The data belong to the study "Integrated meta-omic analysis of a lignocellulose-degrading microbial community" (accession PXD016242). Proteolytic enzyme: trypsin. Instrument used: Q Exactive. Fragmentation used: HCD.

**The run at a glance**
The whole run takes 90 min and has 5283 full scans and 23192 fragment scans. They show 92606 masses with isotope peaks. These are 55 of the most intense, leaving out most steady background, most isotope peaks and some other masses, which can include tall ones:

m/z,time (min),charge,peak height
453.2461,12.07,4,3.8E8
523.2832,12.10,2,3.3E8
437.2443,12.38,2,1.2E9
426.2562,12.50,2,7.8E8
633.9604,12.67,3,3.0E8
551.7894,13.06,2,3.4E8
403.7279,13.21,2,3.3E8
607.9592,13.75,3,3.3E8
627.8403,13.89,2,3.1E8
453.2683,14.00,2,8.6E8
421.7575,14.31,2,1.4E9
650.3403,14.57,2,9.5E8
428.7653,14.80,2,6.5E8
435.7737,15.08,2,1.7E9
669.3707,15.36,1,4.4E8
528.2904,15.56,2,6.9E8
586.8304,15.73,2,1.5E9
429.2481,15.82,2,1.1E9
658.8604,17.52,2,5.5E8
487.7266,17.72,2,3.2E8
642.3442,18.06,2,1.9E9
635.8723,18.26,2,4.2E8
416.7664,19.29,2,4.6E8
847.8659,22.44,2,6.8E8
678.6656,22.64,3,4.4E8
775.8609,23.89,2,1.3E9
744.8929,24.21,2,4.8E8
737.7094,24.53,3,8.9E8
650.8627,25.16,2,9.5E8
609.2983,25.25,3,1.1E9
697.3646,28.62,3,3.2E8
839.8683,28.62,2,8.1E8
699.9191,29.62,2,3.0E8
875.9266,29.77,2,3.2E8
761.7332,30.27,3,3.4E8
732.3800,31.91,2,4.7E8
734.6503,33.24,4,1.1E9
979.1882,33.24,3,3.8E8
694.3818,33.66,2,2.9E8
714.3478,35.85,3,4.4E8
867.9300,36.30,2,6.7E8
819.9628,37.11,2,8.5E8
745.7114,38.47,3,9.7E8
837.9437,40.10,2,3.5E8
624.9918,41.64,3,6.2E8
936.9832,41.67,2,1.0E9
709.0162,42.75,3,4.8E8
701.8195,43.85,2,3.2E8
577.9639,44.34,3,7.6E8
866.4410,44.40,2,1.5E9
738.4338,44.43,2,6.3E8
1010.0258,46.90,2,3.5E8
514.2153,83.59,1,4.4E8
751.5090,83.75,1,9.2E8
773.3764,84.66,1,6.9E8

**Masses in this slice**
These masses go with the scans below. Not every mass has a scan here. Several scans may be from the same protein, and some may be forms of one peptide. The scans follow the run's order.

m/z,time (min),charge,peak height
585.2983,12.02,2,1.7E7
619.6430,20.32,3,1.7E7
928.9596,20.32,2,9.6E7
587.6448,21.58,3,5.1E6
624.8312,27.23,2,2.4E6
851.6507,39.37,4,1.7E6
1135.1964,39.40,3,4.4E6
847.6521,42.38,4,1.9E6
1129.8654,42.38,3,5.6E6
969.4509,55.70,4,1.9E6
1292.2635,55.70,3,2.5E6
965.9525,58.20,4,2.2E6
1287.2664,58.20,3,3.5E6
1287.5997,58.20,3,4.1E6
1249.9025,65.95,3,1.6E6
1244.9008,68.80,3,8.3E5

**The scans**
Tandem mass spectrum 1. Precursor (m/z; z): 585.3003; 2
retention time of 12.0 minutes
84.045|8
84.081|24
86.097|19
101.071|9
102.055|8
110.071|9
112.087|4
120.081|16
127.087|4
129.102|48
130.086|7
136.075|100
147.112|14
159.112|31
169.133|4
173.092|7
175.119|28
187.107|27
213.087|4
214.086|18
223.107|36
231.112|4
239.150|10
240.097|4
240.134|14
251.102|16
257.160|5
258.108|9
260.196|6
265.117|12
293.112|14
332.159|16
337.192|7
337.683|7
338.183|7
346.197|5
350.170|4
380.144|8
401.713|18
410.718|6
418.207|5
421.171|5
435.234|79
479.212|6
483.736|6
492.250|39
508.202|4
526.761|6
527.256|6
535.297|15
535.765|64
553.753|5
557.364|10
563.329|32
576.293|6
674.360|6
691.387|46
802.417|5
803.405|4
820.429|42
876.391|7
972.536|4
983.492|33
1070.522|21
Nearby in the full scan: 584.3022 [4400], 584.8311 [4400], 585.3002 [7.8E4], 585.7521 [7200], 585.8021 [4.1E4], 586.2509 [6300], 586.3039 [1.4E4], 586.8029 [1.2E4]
Peak annotations: 175.119 y(1) +R | 338.183 y(2) +Y | 435.234 y(3) +P | 563.329 y(4) +K | 691.387 y(5) +Q | 346.197 y(5)^2+ | 820.429 y(6) +E | 410.718 y(6)^2+ | 983.492 y(7) +Y | 492.250 y(7)^2+ | 1070.522 y(8) +S | 535.765 y(8)^2+ | 187.107 b(2) +VS | 350.170 b(3) +Y | 479.212 b(4) +E | 418.207 y(3)-NH3 | 674.360 y(5)-NH3 | 337.683 y(5)-NH3^2+ | 802.417 y(6)-H2O | 803.405 y(6)-NH3 | 401.713 y(6)-H2O^2+ | 483.736 y(7)-NH3^2+ | 526.761 y(8)-H2O^2+ | 527.256 y(8)-NH3^2+ | 332.159 b(3)-H2O | 159.112 a(2) | 576.293 prec-H2O^2+ | 223.107 int(SY-CO) | 240.097 int(EQ-H2O) | 251.102 int(SY) | 257.160 int(QK) | 258.108 int(EQ) | 265.117 int(YE-CO) | 293.112 int(YE) | 380.144 int(SYE) | 421.171 int(YEQ) | 508.202 int(SYEQ) | 84.045 immonium E-H2O | 84.081 immonium K-NH3 | 101.071 immonium Q | 102.055 immonium E | 112.087 immonium R-NH3 | 136.075 immonium Y
Interpretation: VSYEQKPYR (secure)
From: Tryptophan synthase beta chain (trpB, A3DER4, Acetivibrio thermocellus)

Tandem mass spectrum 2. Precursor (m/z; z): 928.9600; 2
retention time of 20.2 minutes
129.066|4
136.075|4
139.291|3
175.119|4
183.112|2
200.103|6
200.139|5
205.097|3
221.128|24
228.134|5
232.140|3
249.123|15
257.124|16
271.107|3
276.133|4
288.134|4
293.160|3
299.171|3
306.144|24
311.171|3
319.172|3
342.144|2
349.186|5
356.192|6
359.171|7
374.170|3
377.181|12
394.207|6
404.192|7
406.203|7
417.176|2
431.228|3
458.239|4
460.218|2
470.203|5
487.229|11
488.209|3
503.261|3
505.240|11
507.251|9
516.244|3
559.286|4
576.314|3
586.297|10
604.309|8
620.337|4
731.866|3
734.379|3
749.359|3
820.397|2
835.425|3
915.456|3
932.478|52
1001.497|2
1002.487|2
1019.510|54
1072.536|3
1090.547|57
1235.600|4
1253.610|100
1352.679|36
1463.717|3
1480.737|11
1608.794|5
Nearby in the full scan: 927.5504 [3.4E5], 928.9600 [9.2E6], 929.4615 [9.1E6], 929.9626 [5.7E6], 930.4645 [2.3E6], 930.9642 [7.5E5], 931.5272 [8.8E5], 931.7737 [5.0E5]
Peak annotations: 175.119 y(1) +R | 232.140 y(2) +G | 319.172 y(3) +S | 406.203 y(4) +S | 507.251 y(5) +T | 620.337 y(6) +L | 734.379 y(7) +N | 835.425 y(8) +T | 932.478 y(9) +P | 1019.510 y(10) +S | 1090.547 y(11) +A | 1253.610 y(12) +Y | 1352.679 y(13) +V | 1480.737 y(14) +Q | 1608.794 y(16) +GA | 249.123 b(2) +TF | 306.144 b(3) +G | 377.181 b(4) +A | 505.240 b(5) +Q | 604.309 b(6) +V | 915.456 y(9)-NH3 | 1001.497 y(10)-H2O | 1002.487 y(10)-NH3 | 1072.536 y(11)-H2O | 1235.600 y(12)-H2O | 1463.717 y(14)-NH3 | 731.866 y(14)-H2O^2+ | 288.134 b(3)-H2O | 359.171 b(4)-H2O | 487.229 b(5)-H2O | 488.209 b(5)-NH3 | 586.297 b(6)-H2O | 749.359 b(7)-H2O | 820.397 b(8)-H2O | 221.128 a(2) | 349.186 a(4) | 576.314 a(6) | 129.066 int(GA) | 200.103 int(AQ) | 200.139 int(QV-CO) | 205.097 int(FG) | 228.134 int(QV) | 257.124 int(GAQ) | 276.133 int(FGA) | 299.171 int(AQV) | 356.192 int(GAQV) | 404.192 int(FGAQ) | 136.075 immonium Y
Interpretation: TFGAQVYASPTNLTSSGR (secure)
From: Tryptophan synthase beta chain (trpB, A3DER4, Acetivibrio thermocellus)

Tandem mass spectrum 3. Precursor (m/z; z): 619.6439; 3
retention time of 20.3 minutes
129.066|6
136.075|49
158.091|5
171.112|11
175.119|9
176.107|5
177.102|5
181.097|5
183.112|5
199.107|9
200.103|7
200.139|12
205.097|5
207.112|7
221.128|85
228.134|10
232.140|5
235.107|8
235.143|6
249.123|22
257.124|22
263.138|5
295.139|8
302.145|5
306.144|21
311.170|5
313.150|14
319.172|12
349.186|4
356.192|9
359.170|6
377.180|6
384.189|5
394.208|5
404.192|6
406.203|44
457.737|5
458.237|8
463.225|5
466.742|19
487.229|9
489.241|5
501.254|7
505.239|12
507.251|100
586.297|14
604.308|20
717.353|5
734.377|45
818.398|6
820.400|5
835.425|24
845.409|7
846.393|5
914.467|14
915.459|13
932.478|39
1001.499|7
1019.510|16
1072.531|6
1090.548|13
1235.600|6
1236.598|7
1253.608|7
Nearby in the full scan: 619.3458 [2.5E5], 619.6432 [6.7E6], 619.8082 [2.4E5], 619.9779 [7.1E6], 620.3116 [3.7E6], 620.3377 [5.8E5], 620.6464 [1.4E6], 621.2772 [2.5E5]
The same neutral mass as scan 2, in a different charge state and at about the same time. Recurring here: scan 2's y(4), y(5), y(7), y(8), y(9), y(10), y(11) and y(12).
Peak annotations: 175.119 y(1) +R | 232.140 y(2) +G | 319.172 y(3) +S | 406.203 y(4) +S | 507.251 y(5) +T | 734.377 y(7) +NL | 835.425 y(8) +T | 932.478 y(9) +P | 466.742 y(9)^2+ | 1019.510 y(10) +S | 1090.548 y(11) +A | 1253.608 y(12) +Y | 249.123 b(2) +TF | 306.144 b(3) +G | 377.180 b(4) +A | 505.239 b(5) +Q | 604.308 b(6) +V | 158.091 y(1)-NH3 | 302.145 y(3)-NH3 | 489.241 y(5)-H2O | 717.353 y(7)-NH3 | 818.398 y(8)-NH3 | 914.467 y(9)-H2O | 915.459 y(9)-NH3 | 457.737 y(9)-H2O^2+ | 1001.499 y(10)-H2O | 501.254 y(10)-H2O^2+ | 1072.531 y(11)-H2O | 1235.600 y(12)-H2O | 359.170 b(4)-H2O | 487.229 b(5)-H2O | 586.297 b(6)-H2O | 820.400 b(8)-H2O | 221.128 a(2) | 349.186 a(4) | 129.066 int(GA) | 171.112 int(PT-CO) | 177.102 int(FG-CO) | 181.097 int(PT-H2O) | 199.107 int(PT) | 200.103 int(AQ) | 200.139 int(QV-CO) | 205.097 int(FG) | 207.112 int(YA-CO) | 228.134 int(QV) | 235.107 int(YA) | 235.143 int(VY-CO) | 257.124 int(GAQ) | 263.138 int(VY) | 295.139 int(PTN-H2O) | 313.150 int(PTN) | 356.192 int(GAQV) | 404.192 int(FGAQ) | 136.075 immonium Y | 1236.598 y(12)-H2O iso1
Interpretation: TFGAQVYASPTNLTSSGR (secure)
From: Tryptophan synthase beta chain (trpB, A3DER4, Acetivibrio thermocellus)

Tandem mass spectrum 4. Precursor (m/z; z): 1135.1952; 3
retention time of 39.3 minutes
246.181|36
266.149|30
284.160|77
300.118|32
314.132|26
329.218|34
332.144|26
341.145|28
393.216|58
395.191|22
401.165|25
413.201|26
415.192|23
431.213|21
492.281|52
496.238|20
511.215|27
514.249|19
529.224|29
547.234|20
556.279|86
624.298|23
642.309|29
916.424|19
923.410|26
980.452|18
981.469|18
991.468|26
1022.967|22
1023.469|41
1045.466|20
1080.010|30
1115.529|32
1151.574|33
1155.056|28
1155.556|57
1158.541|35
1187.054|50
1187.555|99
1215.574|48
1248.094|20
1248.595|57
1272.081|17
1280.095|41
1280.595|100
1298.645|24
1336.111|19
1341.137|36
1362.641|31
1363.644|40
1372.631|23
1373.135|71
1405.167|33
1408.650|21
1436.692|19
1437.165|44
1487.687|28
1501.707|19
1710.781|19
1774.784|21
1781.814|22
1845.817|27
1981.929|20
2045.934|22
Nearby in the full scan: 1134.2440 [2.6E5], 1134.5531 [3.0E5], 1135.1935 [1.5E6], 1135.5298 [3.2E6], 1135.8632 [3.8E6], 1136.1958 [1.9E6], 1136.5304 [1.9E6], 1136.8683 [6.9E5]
Peak annotations: 246.181 y(2) +VK | 393.216 y(3) +M[+15.9949] | 556.279 y(4) +Y | 916.424 y(7) +C[+57.0215]TV | 1045.466 y(8) +E | 1158.541 y(9) +L | 1215.574 y(10) +G | 1362.641 y(11) +F | 1022.967 y(17)^2+ | 1187.054 y(21)^2+ | 1280.095 y(22)^2+ +W | 1372.631 y(24)^2+ +GQ | 431.213 b(4) | 329.218 y(3)-CH4SO | 492.281 y(4)-CH4SO | 981.469 y(8)-CH4SO | 1151.574 y(10)-CH4SO | 1298.645 y(11)-CH4SO | 1155.056 y(21)-CH4SO^2+ | 1248.094 y(22)-CH4SO^2+ | 284.160 b(3)-H2O | 413.201 b(4)-H2O | 514.249 b(5)-H2O | 642.309 b(7)-H2O | 314.132 int(TET-H2O) | 332.144 int(TET) | 1023.469 y(17)^2+ iso1 | 1155.556 y(21)-CH4SO^2+ iso1 | 1187.555 y(21)^2+ iso1 | 1248.595 y(22)-CH4SO^2+ iso1 | 1280.595 y(22)^2+ iso1 | 1363.644 y(11) iso1 | 1373.135 y(24)^2+ iso1
Interpretation: LSTETGAGQWGSALSLAC[+57.0215]NHFGLEC[+57.0215]TVYM[+15.9949]VK (probable)
From: Tryptophan synthase beta chain (trpB, A3DER4, Acetivibrio thermocellus)

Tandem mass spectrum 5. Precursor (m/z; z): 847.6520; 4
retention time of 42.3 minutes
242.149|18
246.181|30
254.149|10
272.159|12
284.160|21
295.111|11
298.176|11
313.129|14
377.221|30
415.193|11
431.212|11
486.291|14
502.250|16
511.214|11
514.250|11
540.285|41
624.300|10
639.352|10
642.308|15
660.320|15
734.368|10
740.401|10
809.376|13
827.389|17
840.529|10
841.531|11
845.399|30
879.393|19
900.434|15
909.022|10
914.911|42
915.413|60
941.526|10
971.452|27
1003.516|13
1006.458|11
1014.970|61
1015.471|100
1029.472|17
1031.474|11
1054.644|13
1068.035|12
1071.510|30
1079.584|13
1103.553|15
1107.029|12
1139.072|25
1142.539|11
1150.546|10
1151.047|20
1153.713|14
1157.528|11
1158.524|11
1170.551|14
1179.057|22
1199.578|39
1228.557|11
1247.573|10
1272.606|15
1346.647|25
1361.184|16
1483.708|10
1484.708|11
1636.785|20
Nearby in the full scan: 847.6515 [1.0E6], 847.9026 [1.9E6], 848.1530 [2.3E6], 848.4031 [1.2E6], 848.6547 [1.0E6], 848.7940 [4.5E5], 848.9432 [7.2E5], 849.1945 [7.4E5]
Compared with scan 4, the neutral mass is about 15.98 Da lighter. Recurring here: that scan's b(4) and y(2). Moved by the same mass: scan 4's y(3) to 377.221, y(4) to 540.285, y(7) to 900.434, y(8) to 1029.472, y(10) to 1199.578.
Peak annotations: 246.181 y(2) +VK | 377.221 y(3) +M | 540.285 y(4) +Y | 639.352 y(5) +V | 740.401 y(6) +T | 900.434 y(7) +C[+57.0215] | 1029.472 y(8) +E | 1199.578 y(10) +GL | 1346.647 y(11) +F | 1483.708 y(12) +H | 879.393 y(14)^2+ +C[+57.0215]N | 914.911 y(15)^2+ +A | 971.452 y(16)^2+ +L | 1014.970 y(17)^2+ +S | 1071.510 y(18)^2+ +L | 1107.029 y(19)^2+ +A | 1150.546 y(20)^2+ +S | 1179.057 y(21)^2+ +G | 431.212 b(4) | 660.320 b(7) +TGA | 845.399 b(9) +GQ | 1031.474 b(10) +W | 1006.458 y(17)-NH3^2+ | 1170.551 y(21)-NH3^2+ | 284.160 b(3)-H2O | 514.250 b(5)-H2O | 642.308 b(7)-H2O | 827.389 b(9)-H2O | 1157.528 b(12)-H2O | 1228.557 b(13)-H2O | 254.149 int(SAL-H2O) | 272.159 int(SAL) | 295.111 int(YM) | 915.413 y(15)^2+ iso1 | 1015.471 y(17)^2+ iso1 | 1151.047 y(20)^2+ iso1 | 1158.524 b(12)-H2O iso1 | 1484.708 y(12) iso1
Interpretation: LSTETGAGQWGSALSLAC[+57.0215]NHFGLEC[+57.0215]TVYMVK (secure)
From: Tryptophan synthase beta chain (trpB, A3DER4, Acetivibrio thermocellus)

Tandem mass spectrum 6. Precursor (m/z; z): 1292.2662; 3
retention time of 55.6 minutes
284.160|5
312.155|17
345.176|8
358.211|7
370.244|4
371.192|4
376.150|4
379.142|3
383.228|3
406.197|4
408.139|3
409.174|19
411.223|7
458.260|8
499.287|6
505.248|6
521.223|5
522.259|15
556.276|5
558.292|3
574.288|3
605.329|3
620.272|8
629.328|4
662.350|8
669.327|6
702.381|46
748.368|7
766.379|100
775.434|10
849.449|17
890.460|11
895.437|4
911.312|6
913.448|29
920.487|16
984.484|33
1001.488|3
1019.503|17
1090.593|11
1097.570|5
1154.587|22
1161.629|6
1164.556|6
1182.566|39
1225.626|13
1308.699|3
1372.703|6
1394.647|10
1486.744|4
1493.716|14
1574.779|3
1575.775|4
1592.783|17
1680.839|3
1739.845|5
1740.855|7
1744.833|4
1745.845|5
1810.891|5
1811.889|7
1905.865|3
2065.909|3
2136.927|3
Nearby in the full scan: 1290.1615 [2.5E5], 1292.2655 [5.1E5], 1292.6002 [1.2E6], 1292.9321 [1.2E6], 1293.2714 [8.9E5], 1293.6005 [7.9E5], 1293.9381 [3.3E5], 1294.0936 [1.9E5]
Peak annotations: 409.174 y(3) +M[+15.9949]DK | 522.259 y(4) +L | 669.327 y(5) +F | 766.379 y(6) +P | 913.448 y(7) +F | 984.484 y(8) +A | 1097.570 y(9) +I | 1154.587 y(10) +G | 1225.626 y(11) +A | 1372.703 y(12) +F | 1486.744 y(13) +N | 1744.833 y(17) | 370.244 b(3) +KQL | 499.287 b(4) +E | 662.350 b(5) +Y | 775.434 b(6) +L | 890.460 b(7) +D | 1019.503 b(8) +E | 1182.566 b(9) +Y | 1394.647 b(11) +PD | 1493.716 b(12) +V | 1592.783 b(13) +V | 1739.845 b(14) +F | 1810.891 b(15) +A | 345.176 y(3)-CH4SO | 458.260 y(4)-CH4SO | 605.329 y(5)-CH4SO | 702.381 y(6)-CH4SO | 748.368 y(6)-H2O | 849.449 y(7)-CH4SO | 895.437 y(7)-H2O | 920.487 y(8)-CH4SO | 1090.593 y(10)-CH4SO | 1161.629 y(11)-CH4SO | 1308.699 y(12)-CH4SO | 1680.839 y(17)-CH4SO | 1001.488 b(8)-H2O | 1164.556 b(9)-H2O | 1574.779 b(13)-H2O | 312.155 int(PDV) | 358.211 int(PFL) | 371.192 int(QLE) | 376.150 int(YPD) | 379.142 int(FAC[+57.0215]) | 406.197 int(LEY) | 408.139 int(DEY) | 411.223 int(PDVV) | 505.248 int(PFLM[+15.9949]) | 521.223 int(EYLD) | 558.292 int(PDVVF) | 620.272 int(PFLM[+15.9949]D) | 629.328 int(PDVVFA) | 1575.775 b(13)-H2O iso1 | 1740.855 b(14) iso1 | 1745.845 y(17) iso1 | 1811.889 b(15) iso1
Interpretation: KQLEYLDEYPDVVFAC[+57.0215]C[+57.0215]GGGSNFAGIAFPFLM[+15.9949]DK (secure)
From: Tryptophan synthase beta chain (trpB, A3DER4, Acetivibrio thermocellus)

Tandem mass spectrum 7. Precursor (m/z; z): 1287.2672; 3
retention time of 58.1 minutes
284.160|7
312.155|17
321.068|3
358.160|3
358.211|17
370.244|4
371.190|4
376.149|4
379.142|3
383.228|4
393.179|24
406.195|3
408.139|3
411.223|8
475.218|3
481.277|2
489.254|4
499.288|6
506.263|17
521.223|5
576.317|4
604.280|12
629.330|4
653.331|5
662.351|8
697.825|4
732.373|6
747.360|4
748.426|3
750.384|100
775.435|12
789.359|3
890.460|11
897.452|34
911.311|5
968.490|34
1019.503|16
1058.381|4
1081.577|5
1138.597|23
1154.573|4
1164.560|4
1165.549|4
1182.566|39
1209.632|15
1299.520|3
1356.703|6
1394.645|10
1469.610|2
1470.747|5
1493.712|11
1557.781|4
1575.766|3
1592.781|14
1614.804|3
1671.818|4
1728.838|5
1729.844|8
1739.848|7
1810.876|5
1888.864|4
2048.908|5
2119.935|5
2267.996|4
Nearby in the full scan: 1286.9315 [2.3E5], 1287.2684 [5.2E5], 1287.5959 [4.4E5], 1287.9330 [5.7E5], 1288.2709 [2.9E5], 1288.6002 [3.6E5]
Peak annotations: 393.179 y(3) +MDK | 506.263 y(4) +L | 653.331 y(5) +F | 750.384 y(6) +P | 897.452 y(7) +F | 968.490 y(8) +A | 1081.577 y(9) +I | 1138.597 y(10) +G | 1209.632 y(11) +A | 1356.703 y(12) +F | 1470.747 y(13) +N | 1557.781 y(14) +S | 1614.804 y(15) +G | 1671.818 y(16) +G | 1728.838 y(17) +G | 1888.864 y(18) +C[+57.0215] | 2048.908 y(19) +C[+57.0215] | 2119.935 y(20) +A | 370.244 b(3) +KQL | 499.288 b(4) +E | 662.351 b(5) +Y | 775.435 b(6) +L | 890.460 b(7) +D | 1019.503 b(8) +E | 1182.566 b(9) +Y | 1394.645 b(11) +PD | 697.825 b(11)^2+ | 1493.712 b(12) +V | 747.360 b(12)^2+ | 1592.781 b(13) +V | 1739.848 b(14) +F | 1810.876 b(15) +A | 376.149 y(3)-NH3 | 732.373 y(6)-H2O | 481.277 b(4)-H2O | 1164.560 b(9)-H2O | 1165.549 b(9)-NH3 | 1575.766 b(13)-NH3 | 1154.573 a(9) | 312.155 int(PDV) | 321.068 int(C[+57.0215]C[+57.0215]) | 358.160 int(LDE) | 358.211 int(PFL) | 371.190 int(QLE) | 379.142 int(FAC[+57.0215]) | 406.195 int(LEY) | 408.139 int(DEY) | 411.223 int(PDVV) | 475.218 int(YPDV) | 489.254 int(PFLM) | 521.223 int(EYLD) | 604.280 int(PFLMD) | 629.330 int(PDVVFA) | 1729.844 y(17) iso1
Interpretation: KQLEYLDEYPDVVFAC[+57.0215]C[+57.0215]GGGSNFAGIAFPFLMDK selected as M+1 (secure)
From: Tryptophan synthase beta chain (trpB, A3DER4, Acetivibrio thermocellus)

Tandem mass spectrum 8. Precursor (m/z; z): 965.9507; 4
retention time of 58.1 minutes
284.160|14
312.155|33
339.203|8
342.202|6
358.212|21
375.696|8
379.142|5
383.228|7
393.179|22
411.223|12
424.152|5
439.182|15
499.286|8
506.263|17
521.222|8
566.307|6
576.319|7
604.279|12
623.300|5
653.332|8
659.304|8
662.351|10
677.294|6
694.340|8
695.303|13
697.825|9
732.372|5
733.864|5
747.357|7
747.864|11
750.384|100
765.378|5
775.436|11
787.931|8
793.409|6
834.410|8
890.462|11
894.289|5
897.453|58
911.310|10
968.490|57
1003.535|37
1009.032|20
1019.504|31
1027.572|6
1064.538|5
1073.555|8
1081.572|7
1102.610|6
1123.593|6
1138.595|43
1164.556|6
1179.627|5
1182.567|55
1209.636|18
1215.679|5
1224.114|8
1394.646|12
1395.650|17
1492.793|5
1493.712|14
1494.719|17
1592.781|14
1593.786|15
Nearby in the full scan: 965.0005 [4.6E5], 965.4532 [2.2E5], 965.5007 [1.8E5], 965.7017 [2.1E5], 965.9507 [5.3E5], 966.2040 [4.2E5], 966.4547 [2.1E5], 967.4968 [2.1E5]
Peak annotations: 393.179 y(3) +MDK | 506.263 y(4) +L | 653.332 y(5) +F | 750.384 y(6) +P | 375.696 y(6)^2+ | 897.453 y(7) +F | 968.490 y(8) +A | 1081.572 y(9) +I | 1138.595 y(10) +G | 1209.636 y(11) +A | 499.286 b(4) | 662.351 b(5) +Y | 775.436 b(6) +L | 890.462 b(7) +D | 1019.504 b(8) +E | 1182.567 b(9) +Y | 1394.646 b(11) +PD | 697.825 b(11)^2+ | 1493.712 b(12) +V | 747.357 b(12)^2+ | 1592.781 b(13) +V | 732.372 y(6)-H2O | 1064.538 y(9)-NH3 | 1164.556 b(9)-H2O | 312.155 int(PDV) | 358.212 int(PFL) | 379.142 int(FAC[+57.0215]) | 411.223 int(PDVV) | 521.222 int(EYLD) | 604.279 int(PFLMD) | 747.864 b(12)^2+ iso1 | 1395.650 b(11) iso1 | 1494.719 b(12) iso1 | 1593.786 b(13) iso1
Interpretation: KQLEYLDEYPDVVFAC[+57.0215]C[+57.0215]GGGSNFAGIAFPFLMDK selected as M+2 (favoured); or KQLEYLDEYPDVVFAC[+57.0215]C[+57.0215]GGGSN[+0.9840]FAGIAFPFLMDK selected as M+1 (outside chance)
Either deamidation, or the instrument picked a heavier isotope.
From: Tryptophan synthase beta chain (trpB, A3DER4, Acetivibrio thermocellus)

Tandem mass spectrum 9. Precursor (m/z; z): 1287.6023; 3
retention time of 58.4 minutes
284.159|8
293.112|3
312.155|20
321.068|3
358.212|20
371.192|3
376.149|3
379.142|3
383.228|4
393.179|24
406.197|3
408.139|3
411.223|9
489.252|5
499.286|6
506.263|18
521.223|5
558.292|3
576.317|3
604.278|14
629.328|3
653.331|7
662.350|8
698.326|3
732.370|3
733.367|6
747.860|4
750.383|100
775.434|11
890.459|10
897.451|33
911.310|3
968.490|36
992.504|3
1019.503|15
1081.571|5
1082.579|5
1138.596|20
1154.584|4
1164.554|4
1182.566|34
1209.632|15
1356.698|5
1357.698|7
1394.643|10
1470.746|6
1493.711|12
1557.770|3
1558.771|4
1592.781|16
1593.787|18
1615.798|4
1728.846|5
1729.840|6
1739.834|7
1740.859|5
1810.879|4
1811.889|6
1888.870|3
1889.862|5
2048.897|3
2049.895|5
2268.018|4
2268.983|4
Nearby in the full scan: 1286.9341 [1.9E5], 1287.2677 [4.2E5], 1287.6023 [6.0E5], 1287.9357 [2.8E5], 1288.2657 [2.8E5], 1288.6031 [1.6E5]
Peak annotations: 393.179 y(3) +MDK | 506.263 y(4) +L | 653.331 y(5) +F | 750.383 y(6) +P | 897.451 y(7) +F | 968.490 y(8) +A | 1081.571 y(9) +I | 1138.596 y(10) +G | 1209.632 y(11) +A | 1356.698 y(12) +F | 1470.746 y(13) +N | 1557.770 y(14) +S | 1728.846 y(17) +GGG | 1888.870 y(18) +C[+57.0215] | 2048.897 y(19) +C[+57.0215] | 499.286 b(4) | 662.350 b(5) +Y | 775.434 b(6) +L | 890.459 b(7) +D | 1019.503 b(8) +E | 1182.566 b(9) +Y | 1394.643 b(11) +PD | 1493.711 b(12) +V | 1592.781 b(13) +V | 1739.834 b(14) +F | 1810.879 b(15) +A | 376.149 y(3)-NH3 | 732.370 y(6)-H2O | 1164.554 b(9)-H2O | 293.112 int(EY) | 312.155 int(PDV) | 321.068 int(C[+57.0215]C[+57.0215]) | 358.212 int(PFL) | 371.192 int(QLE) | 379.142 int(FAC[+57.0215]) | 406.197 int(LEY) | 408.139 int(DEY) | 411.223 int(PDVV) | 489.252 int(PFLM) | 521.223 int(EYLD) | 558.292 int(PDVVF) | 604.278 int(PFLMD) | 629.328 int(PDVVFA) | 733.367 y(6)-H2O iso1 | 1082.579 y(9) iso1 | 1357.698 y(12) iso1 | 1558.771 y(14) iso1 | 1593.787 b(13) iso1 | 1729.840 y(17) iso1 | 1811.889 b(15) iso1 | 1889.862 y(18) iso1 | 2049.895 y(19) iso1
Interpretation: KQLEYLDEYPDVVFAC[+57.0215]C[+57.0215]GGGSNFAGIAFPFLMDK selected as M+2 (secure)
From: Tryptophan synthase beta chain (trpB, A3DER4, Acetivibrio thermocellus)

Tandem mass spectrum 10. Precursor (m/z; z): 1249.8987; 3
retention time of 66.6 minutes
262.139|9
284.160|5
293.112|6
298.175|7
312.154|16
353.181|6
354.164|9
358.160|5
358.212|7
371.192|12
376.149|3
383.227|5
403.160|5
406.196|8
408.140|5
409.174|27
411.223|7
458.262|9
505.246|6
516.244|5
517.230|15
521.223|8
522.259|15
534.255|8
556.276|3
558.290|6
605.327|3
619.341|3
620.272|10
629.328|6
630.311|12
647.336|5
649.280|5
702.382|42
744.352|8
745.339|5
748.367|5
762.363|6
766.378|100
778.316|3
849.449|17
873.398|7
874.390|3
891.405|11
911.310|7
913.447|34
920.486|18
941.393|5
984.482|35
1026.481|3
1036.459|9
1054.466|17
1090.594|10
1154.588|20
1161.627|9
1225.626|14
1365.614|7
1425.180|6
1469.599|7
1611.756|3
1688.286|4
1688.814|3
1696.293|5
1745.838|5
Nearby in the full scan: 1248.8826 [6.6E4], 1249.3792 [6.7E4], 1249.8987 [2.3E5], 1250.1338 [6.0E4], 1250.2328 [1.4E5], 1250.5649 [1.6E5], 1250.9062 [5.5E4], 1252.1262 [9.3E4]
Peak annotations: 262.139 y(2) +DK | 409.174 y(3) +M[+15.9949] | 522.259 y(4) +L | 766.378 y(6) +PF | 913.447 y(7) +F | 984.482 y(8) +A | 1154.588 y(10) +GI | 1225.626 y(11) +A | 371.192 b(3) +QLE | 534.255 b(4) +Y | 647.336 b(5) +L | 762.363 b(6) +D | 891.405 b(7) +E | 1054.466 b(8) +Y | 1365.614 b(11) +PDV | 1611.756 b(13) +VF | 458.262 y(4)-CH4SO | 605.327 y(5)-CH4SO | 702.382 y(6)-CH4SO | 748.367 y(6)-H2O | 849.449 y(7)-CH4SO | 920.486 y(8)-CH4SO | 1090.594 y(10)-CH4SO | 1161.627 y(11)-CH4SO | 353.181 b(3)-H2O | 354.164 b(3)-NH3 | 516.244 b(4)-H2O | 517.230 b(4)-NH3 | 629.328 b(5)-H2O | 630.311 b(5)-NH3 | 744.352 b(6)-H2O | 745.339 b(6)-NH3 | 873.398 b(7)-H2O | 1036.459 b(8)-H2O | 619.341 a(5) | 1026.481 a(8) | 293.112 int(EY) | 312.154 int(PDV) | 358.160 int(LDE) | 358.212 int(PFL) | 376.149 int(YPD) | 406.196 int(LEY) | 408.140 int(DEY) | 411.223 int(PDVV) | 505.246 int(PFLM[+15.9949]) | 521.223 int(EYLD) | 558.290 int(PDVVF) | 620.272 int(PFLM[+15.9949]D)
Interpretation: QLEYLDEYPDVVFAC[+57.0215]C[+57.0215]GGGSNFAGIAFPFLM[+15.9949]DK selected as M+1 (secure)
From: Tryptophan synthase beta chain (trpB, A3DER4, Acetivibrio thermocellus)

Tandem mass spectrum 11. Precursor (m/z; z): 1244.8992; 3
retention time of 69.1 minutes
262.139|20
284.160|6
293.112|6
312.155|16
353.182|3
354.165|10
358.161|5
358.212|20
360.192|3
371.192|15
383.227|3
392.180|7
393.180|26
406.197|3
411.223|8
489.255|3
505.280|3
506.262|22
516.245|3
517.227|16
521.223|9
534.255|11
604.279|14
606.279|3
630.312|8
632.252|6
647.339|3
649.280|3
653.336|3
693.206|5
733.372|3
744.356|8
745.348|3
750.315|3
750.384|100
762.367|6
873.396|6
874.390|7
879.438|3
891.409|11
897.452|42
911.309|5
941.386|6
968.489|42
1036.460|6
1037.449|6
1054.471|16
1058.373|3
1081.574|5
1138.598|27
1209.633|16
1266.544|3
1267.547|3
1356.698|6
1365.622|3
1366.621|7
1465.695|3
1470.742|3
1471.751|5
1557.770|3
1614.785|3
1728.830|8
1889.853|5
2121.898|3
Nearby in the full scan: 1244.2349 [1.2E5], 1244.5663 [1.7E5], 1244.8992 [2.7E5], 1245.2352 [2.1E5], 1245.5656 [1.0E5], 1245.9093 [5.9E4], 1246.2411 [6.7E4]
Peak annotations: 262.139 y(2) +DK | 393.180 y(3) +M | 506.262 y(4) +L | 653.336 y(5) +F | 750.384 y(6) +P | 897.452 y(7) +F | 968.489 y(8) +A | 1081.574 y(9) +I | 1138.598 y(10) +G | 1209.633 y(11) +A | 1356.698 y(12) +F | 1470.742 y(13) +N | 1557.770 y(14) +S | 1614.785 y(15) +G | 1728.830 y(17) +GG | 371.192 b(3) +QLE | 534.255 b(4) +Y | 647.339 b(5) +L | 762.367 b(6) +D | 891.409 b(7) +E | 1054.471 b(8) +Y | 1266.544 b(10) +PD | 1365.622 b(11) +V | 879.438 y(7)-H2O | 353.182 b(3)-H2O | 354.165 b(3)-NH3 | 516.245 b(4)-H2O | 517.227 b(4)-NH3 | 630.312 b(5)-NH3 | 744.356 b(6)-H2O | 873.396 b(7)-H2O | 874.390 b(7)-NH3 | 1036.460 b(8)-H2O | 1037.449 b(8)-NH3 | 293.112 int(EY) | 312.155 int(PDV) | 358.161 int(LDE) | 358.212 int(PFL) | 392.180 int(YLD) | 406.197 int(LEY) | 411.223 int(PDVV) | 489.255 int(PFLM) | 505.280 int(FPFL) | 521.223 int(EYLD) | 604.279 int(PFLMD) | 1267.547 b(10) iso1 | 1366.621 b(11) iso1 | 1471.751 y(13) iso1
Interpretation: QLEYLDEYPDVVFAC[+57.0215]C[+57.0215]GGGSNFAGIAFPFLMDK selected as M+2 (secure)
From: Tryptophan synthase beta chain (trpB, A3DER4, Acetivibrio thermocellus)

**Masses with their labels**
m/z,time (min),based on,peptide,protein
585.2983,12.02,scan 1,VSYEQKPYR,trpB
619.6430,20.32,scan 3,TFGAQVYASPTNLTSSGR,trpB
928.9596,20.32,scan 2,TFGAQVYASPTNLTSSGR,trpB
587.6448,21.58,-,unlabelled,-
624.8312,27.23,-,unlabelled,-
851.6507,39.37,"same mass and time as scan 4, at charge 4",LSTETGAGQWGSALSLAC[+57.0215]NHFGLEC[+57.0215]TVYM[+15.9949]VK,trpB
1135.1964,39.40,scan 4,LSTETGAGQWGSALSLAC[+57.0215]NHFGLEC[+57.0215]TVYM[+15.9949]VK,trpB
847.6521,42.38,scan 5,LSTETGAGQWGSALSLAC[+57.0215]NHFGLEC[+57.0215]TVYMVK,trpB
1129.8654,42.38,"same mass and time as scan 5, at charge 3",LSTETGAGQWGSALSLAC[+57.0215]NHFGLEC[+57.0215]TVYMVK,trpB
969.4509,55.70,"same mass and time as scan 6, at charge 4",KQLEYLDEYPDVVFAC[+57.0215]C[+57.0215]GGGSNFAGIAFPFLM[+15.9949]DK,trpB
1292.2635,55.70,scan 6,KQLEYLDEYPDVVFAC[+57.0215]C[+57.0215]GGGSNFAGIAFPFLM[+15.9949]DK,trpB
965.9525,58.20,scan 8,KQLEYLDEYPDVVFAC[+57.0215]C[+57.0215]GGGSNFAGIAFPFLMDK selected as M+2 (uncertain),trpB
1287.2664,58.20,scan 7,KQLEYLDEYPDVVFAC[+57.0215]C[+57.0215]GGGSNFAGIAFPFLMDK selected as M+1,trpB
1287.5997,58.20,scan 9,KQLEYLDEYPDVVFAC[+57.0215]C[+57.0215]GGGSNFAGIAFPFLMDK selected as M+2,trpB
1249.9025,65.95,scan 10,QLEYLDEYPDVVFAC[+57.0215]C[+57.0215]GGGSNFAGIAFPFLM[+15.9949]DK selected as M+1,trpB
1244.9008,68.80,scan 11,QLEYLDEYPDVVFAC[+57.0215]C[+57.0215]GGGSNFAGIAFPFLMDK selected as M+2,trpB

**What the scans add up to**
- Scans 1, 2, 3, 4, 5, 6, 7, 8, 9, 10 and 11: 5 peptides of Tryptophan synthase beta chain (trpB, A3DER4, Acetivibrio thermocellus). These scans cover residues 134-173, 179-196 and 250-283 of its 454 residues.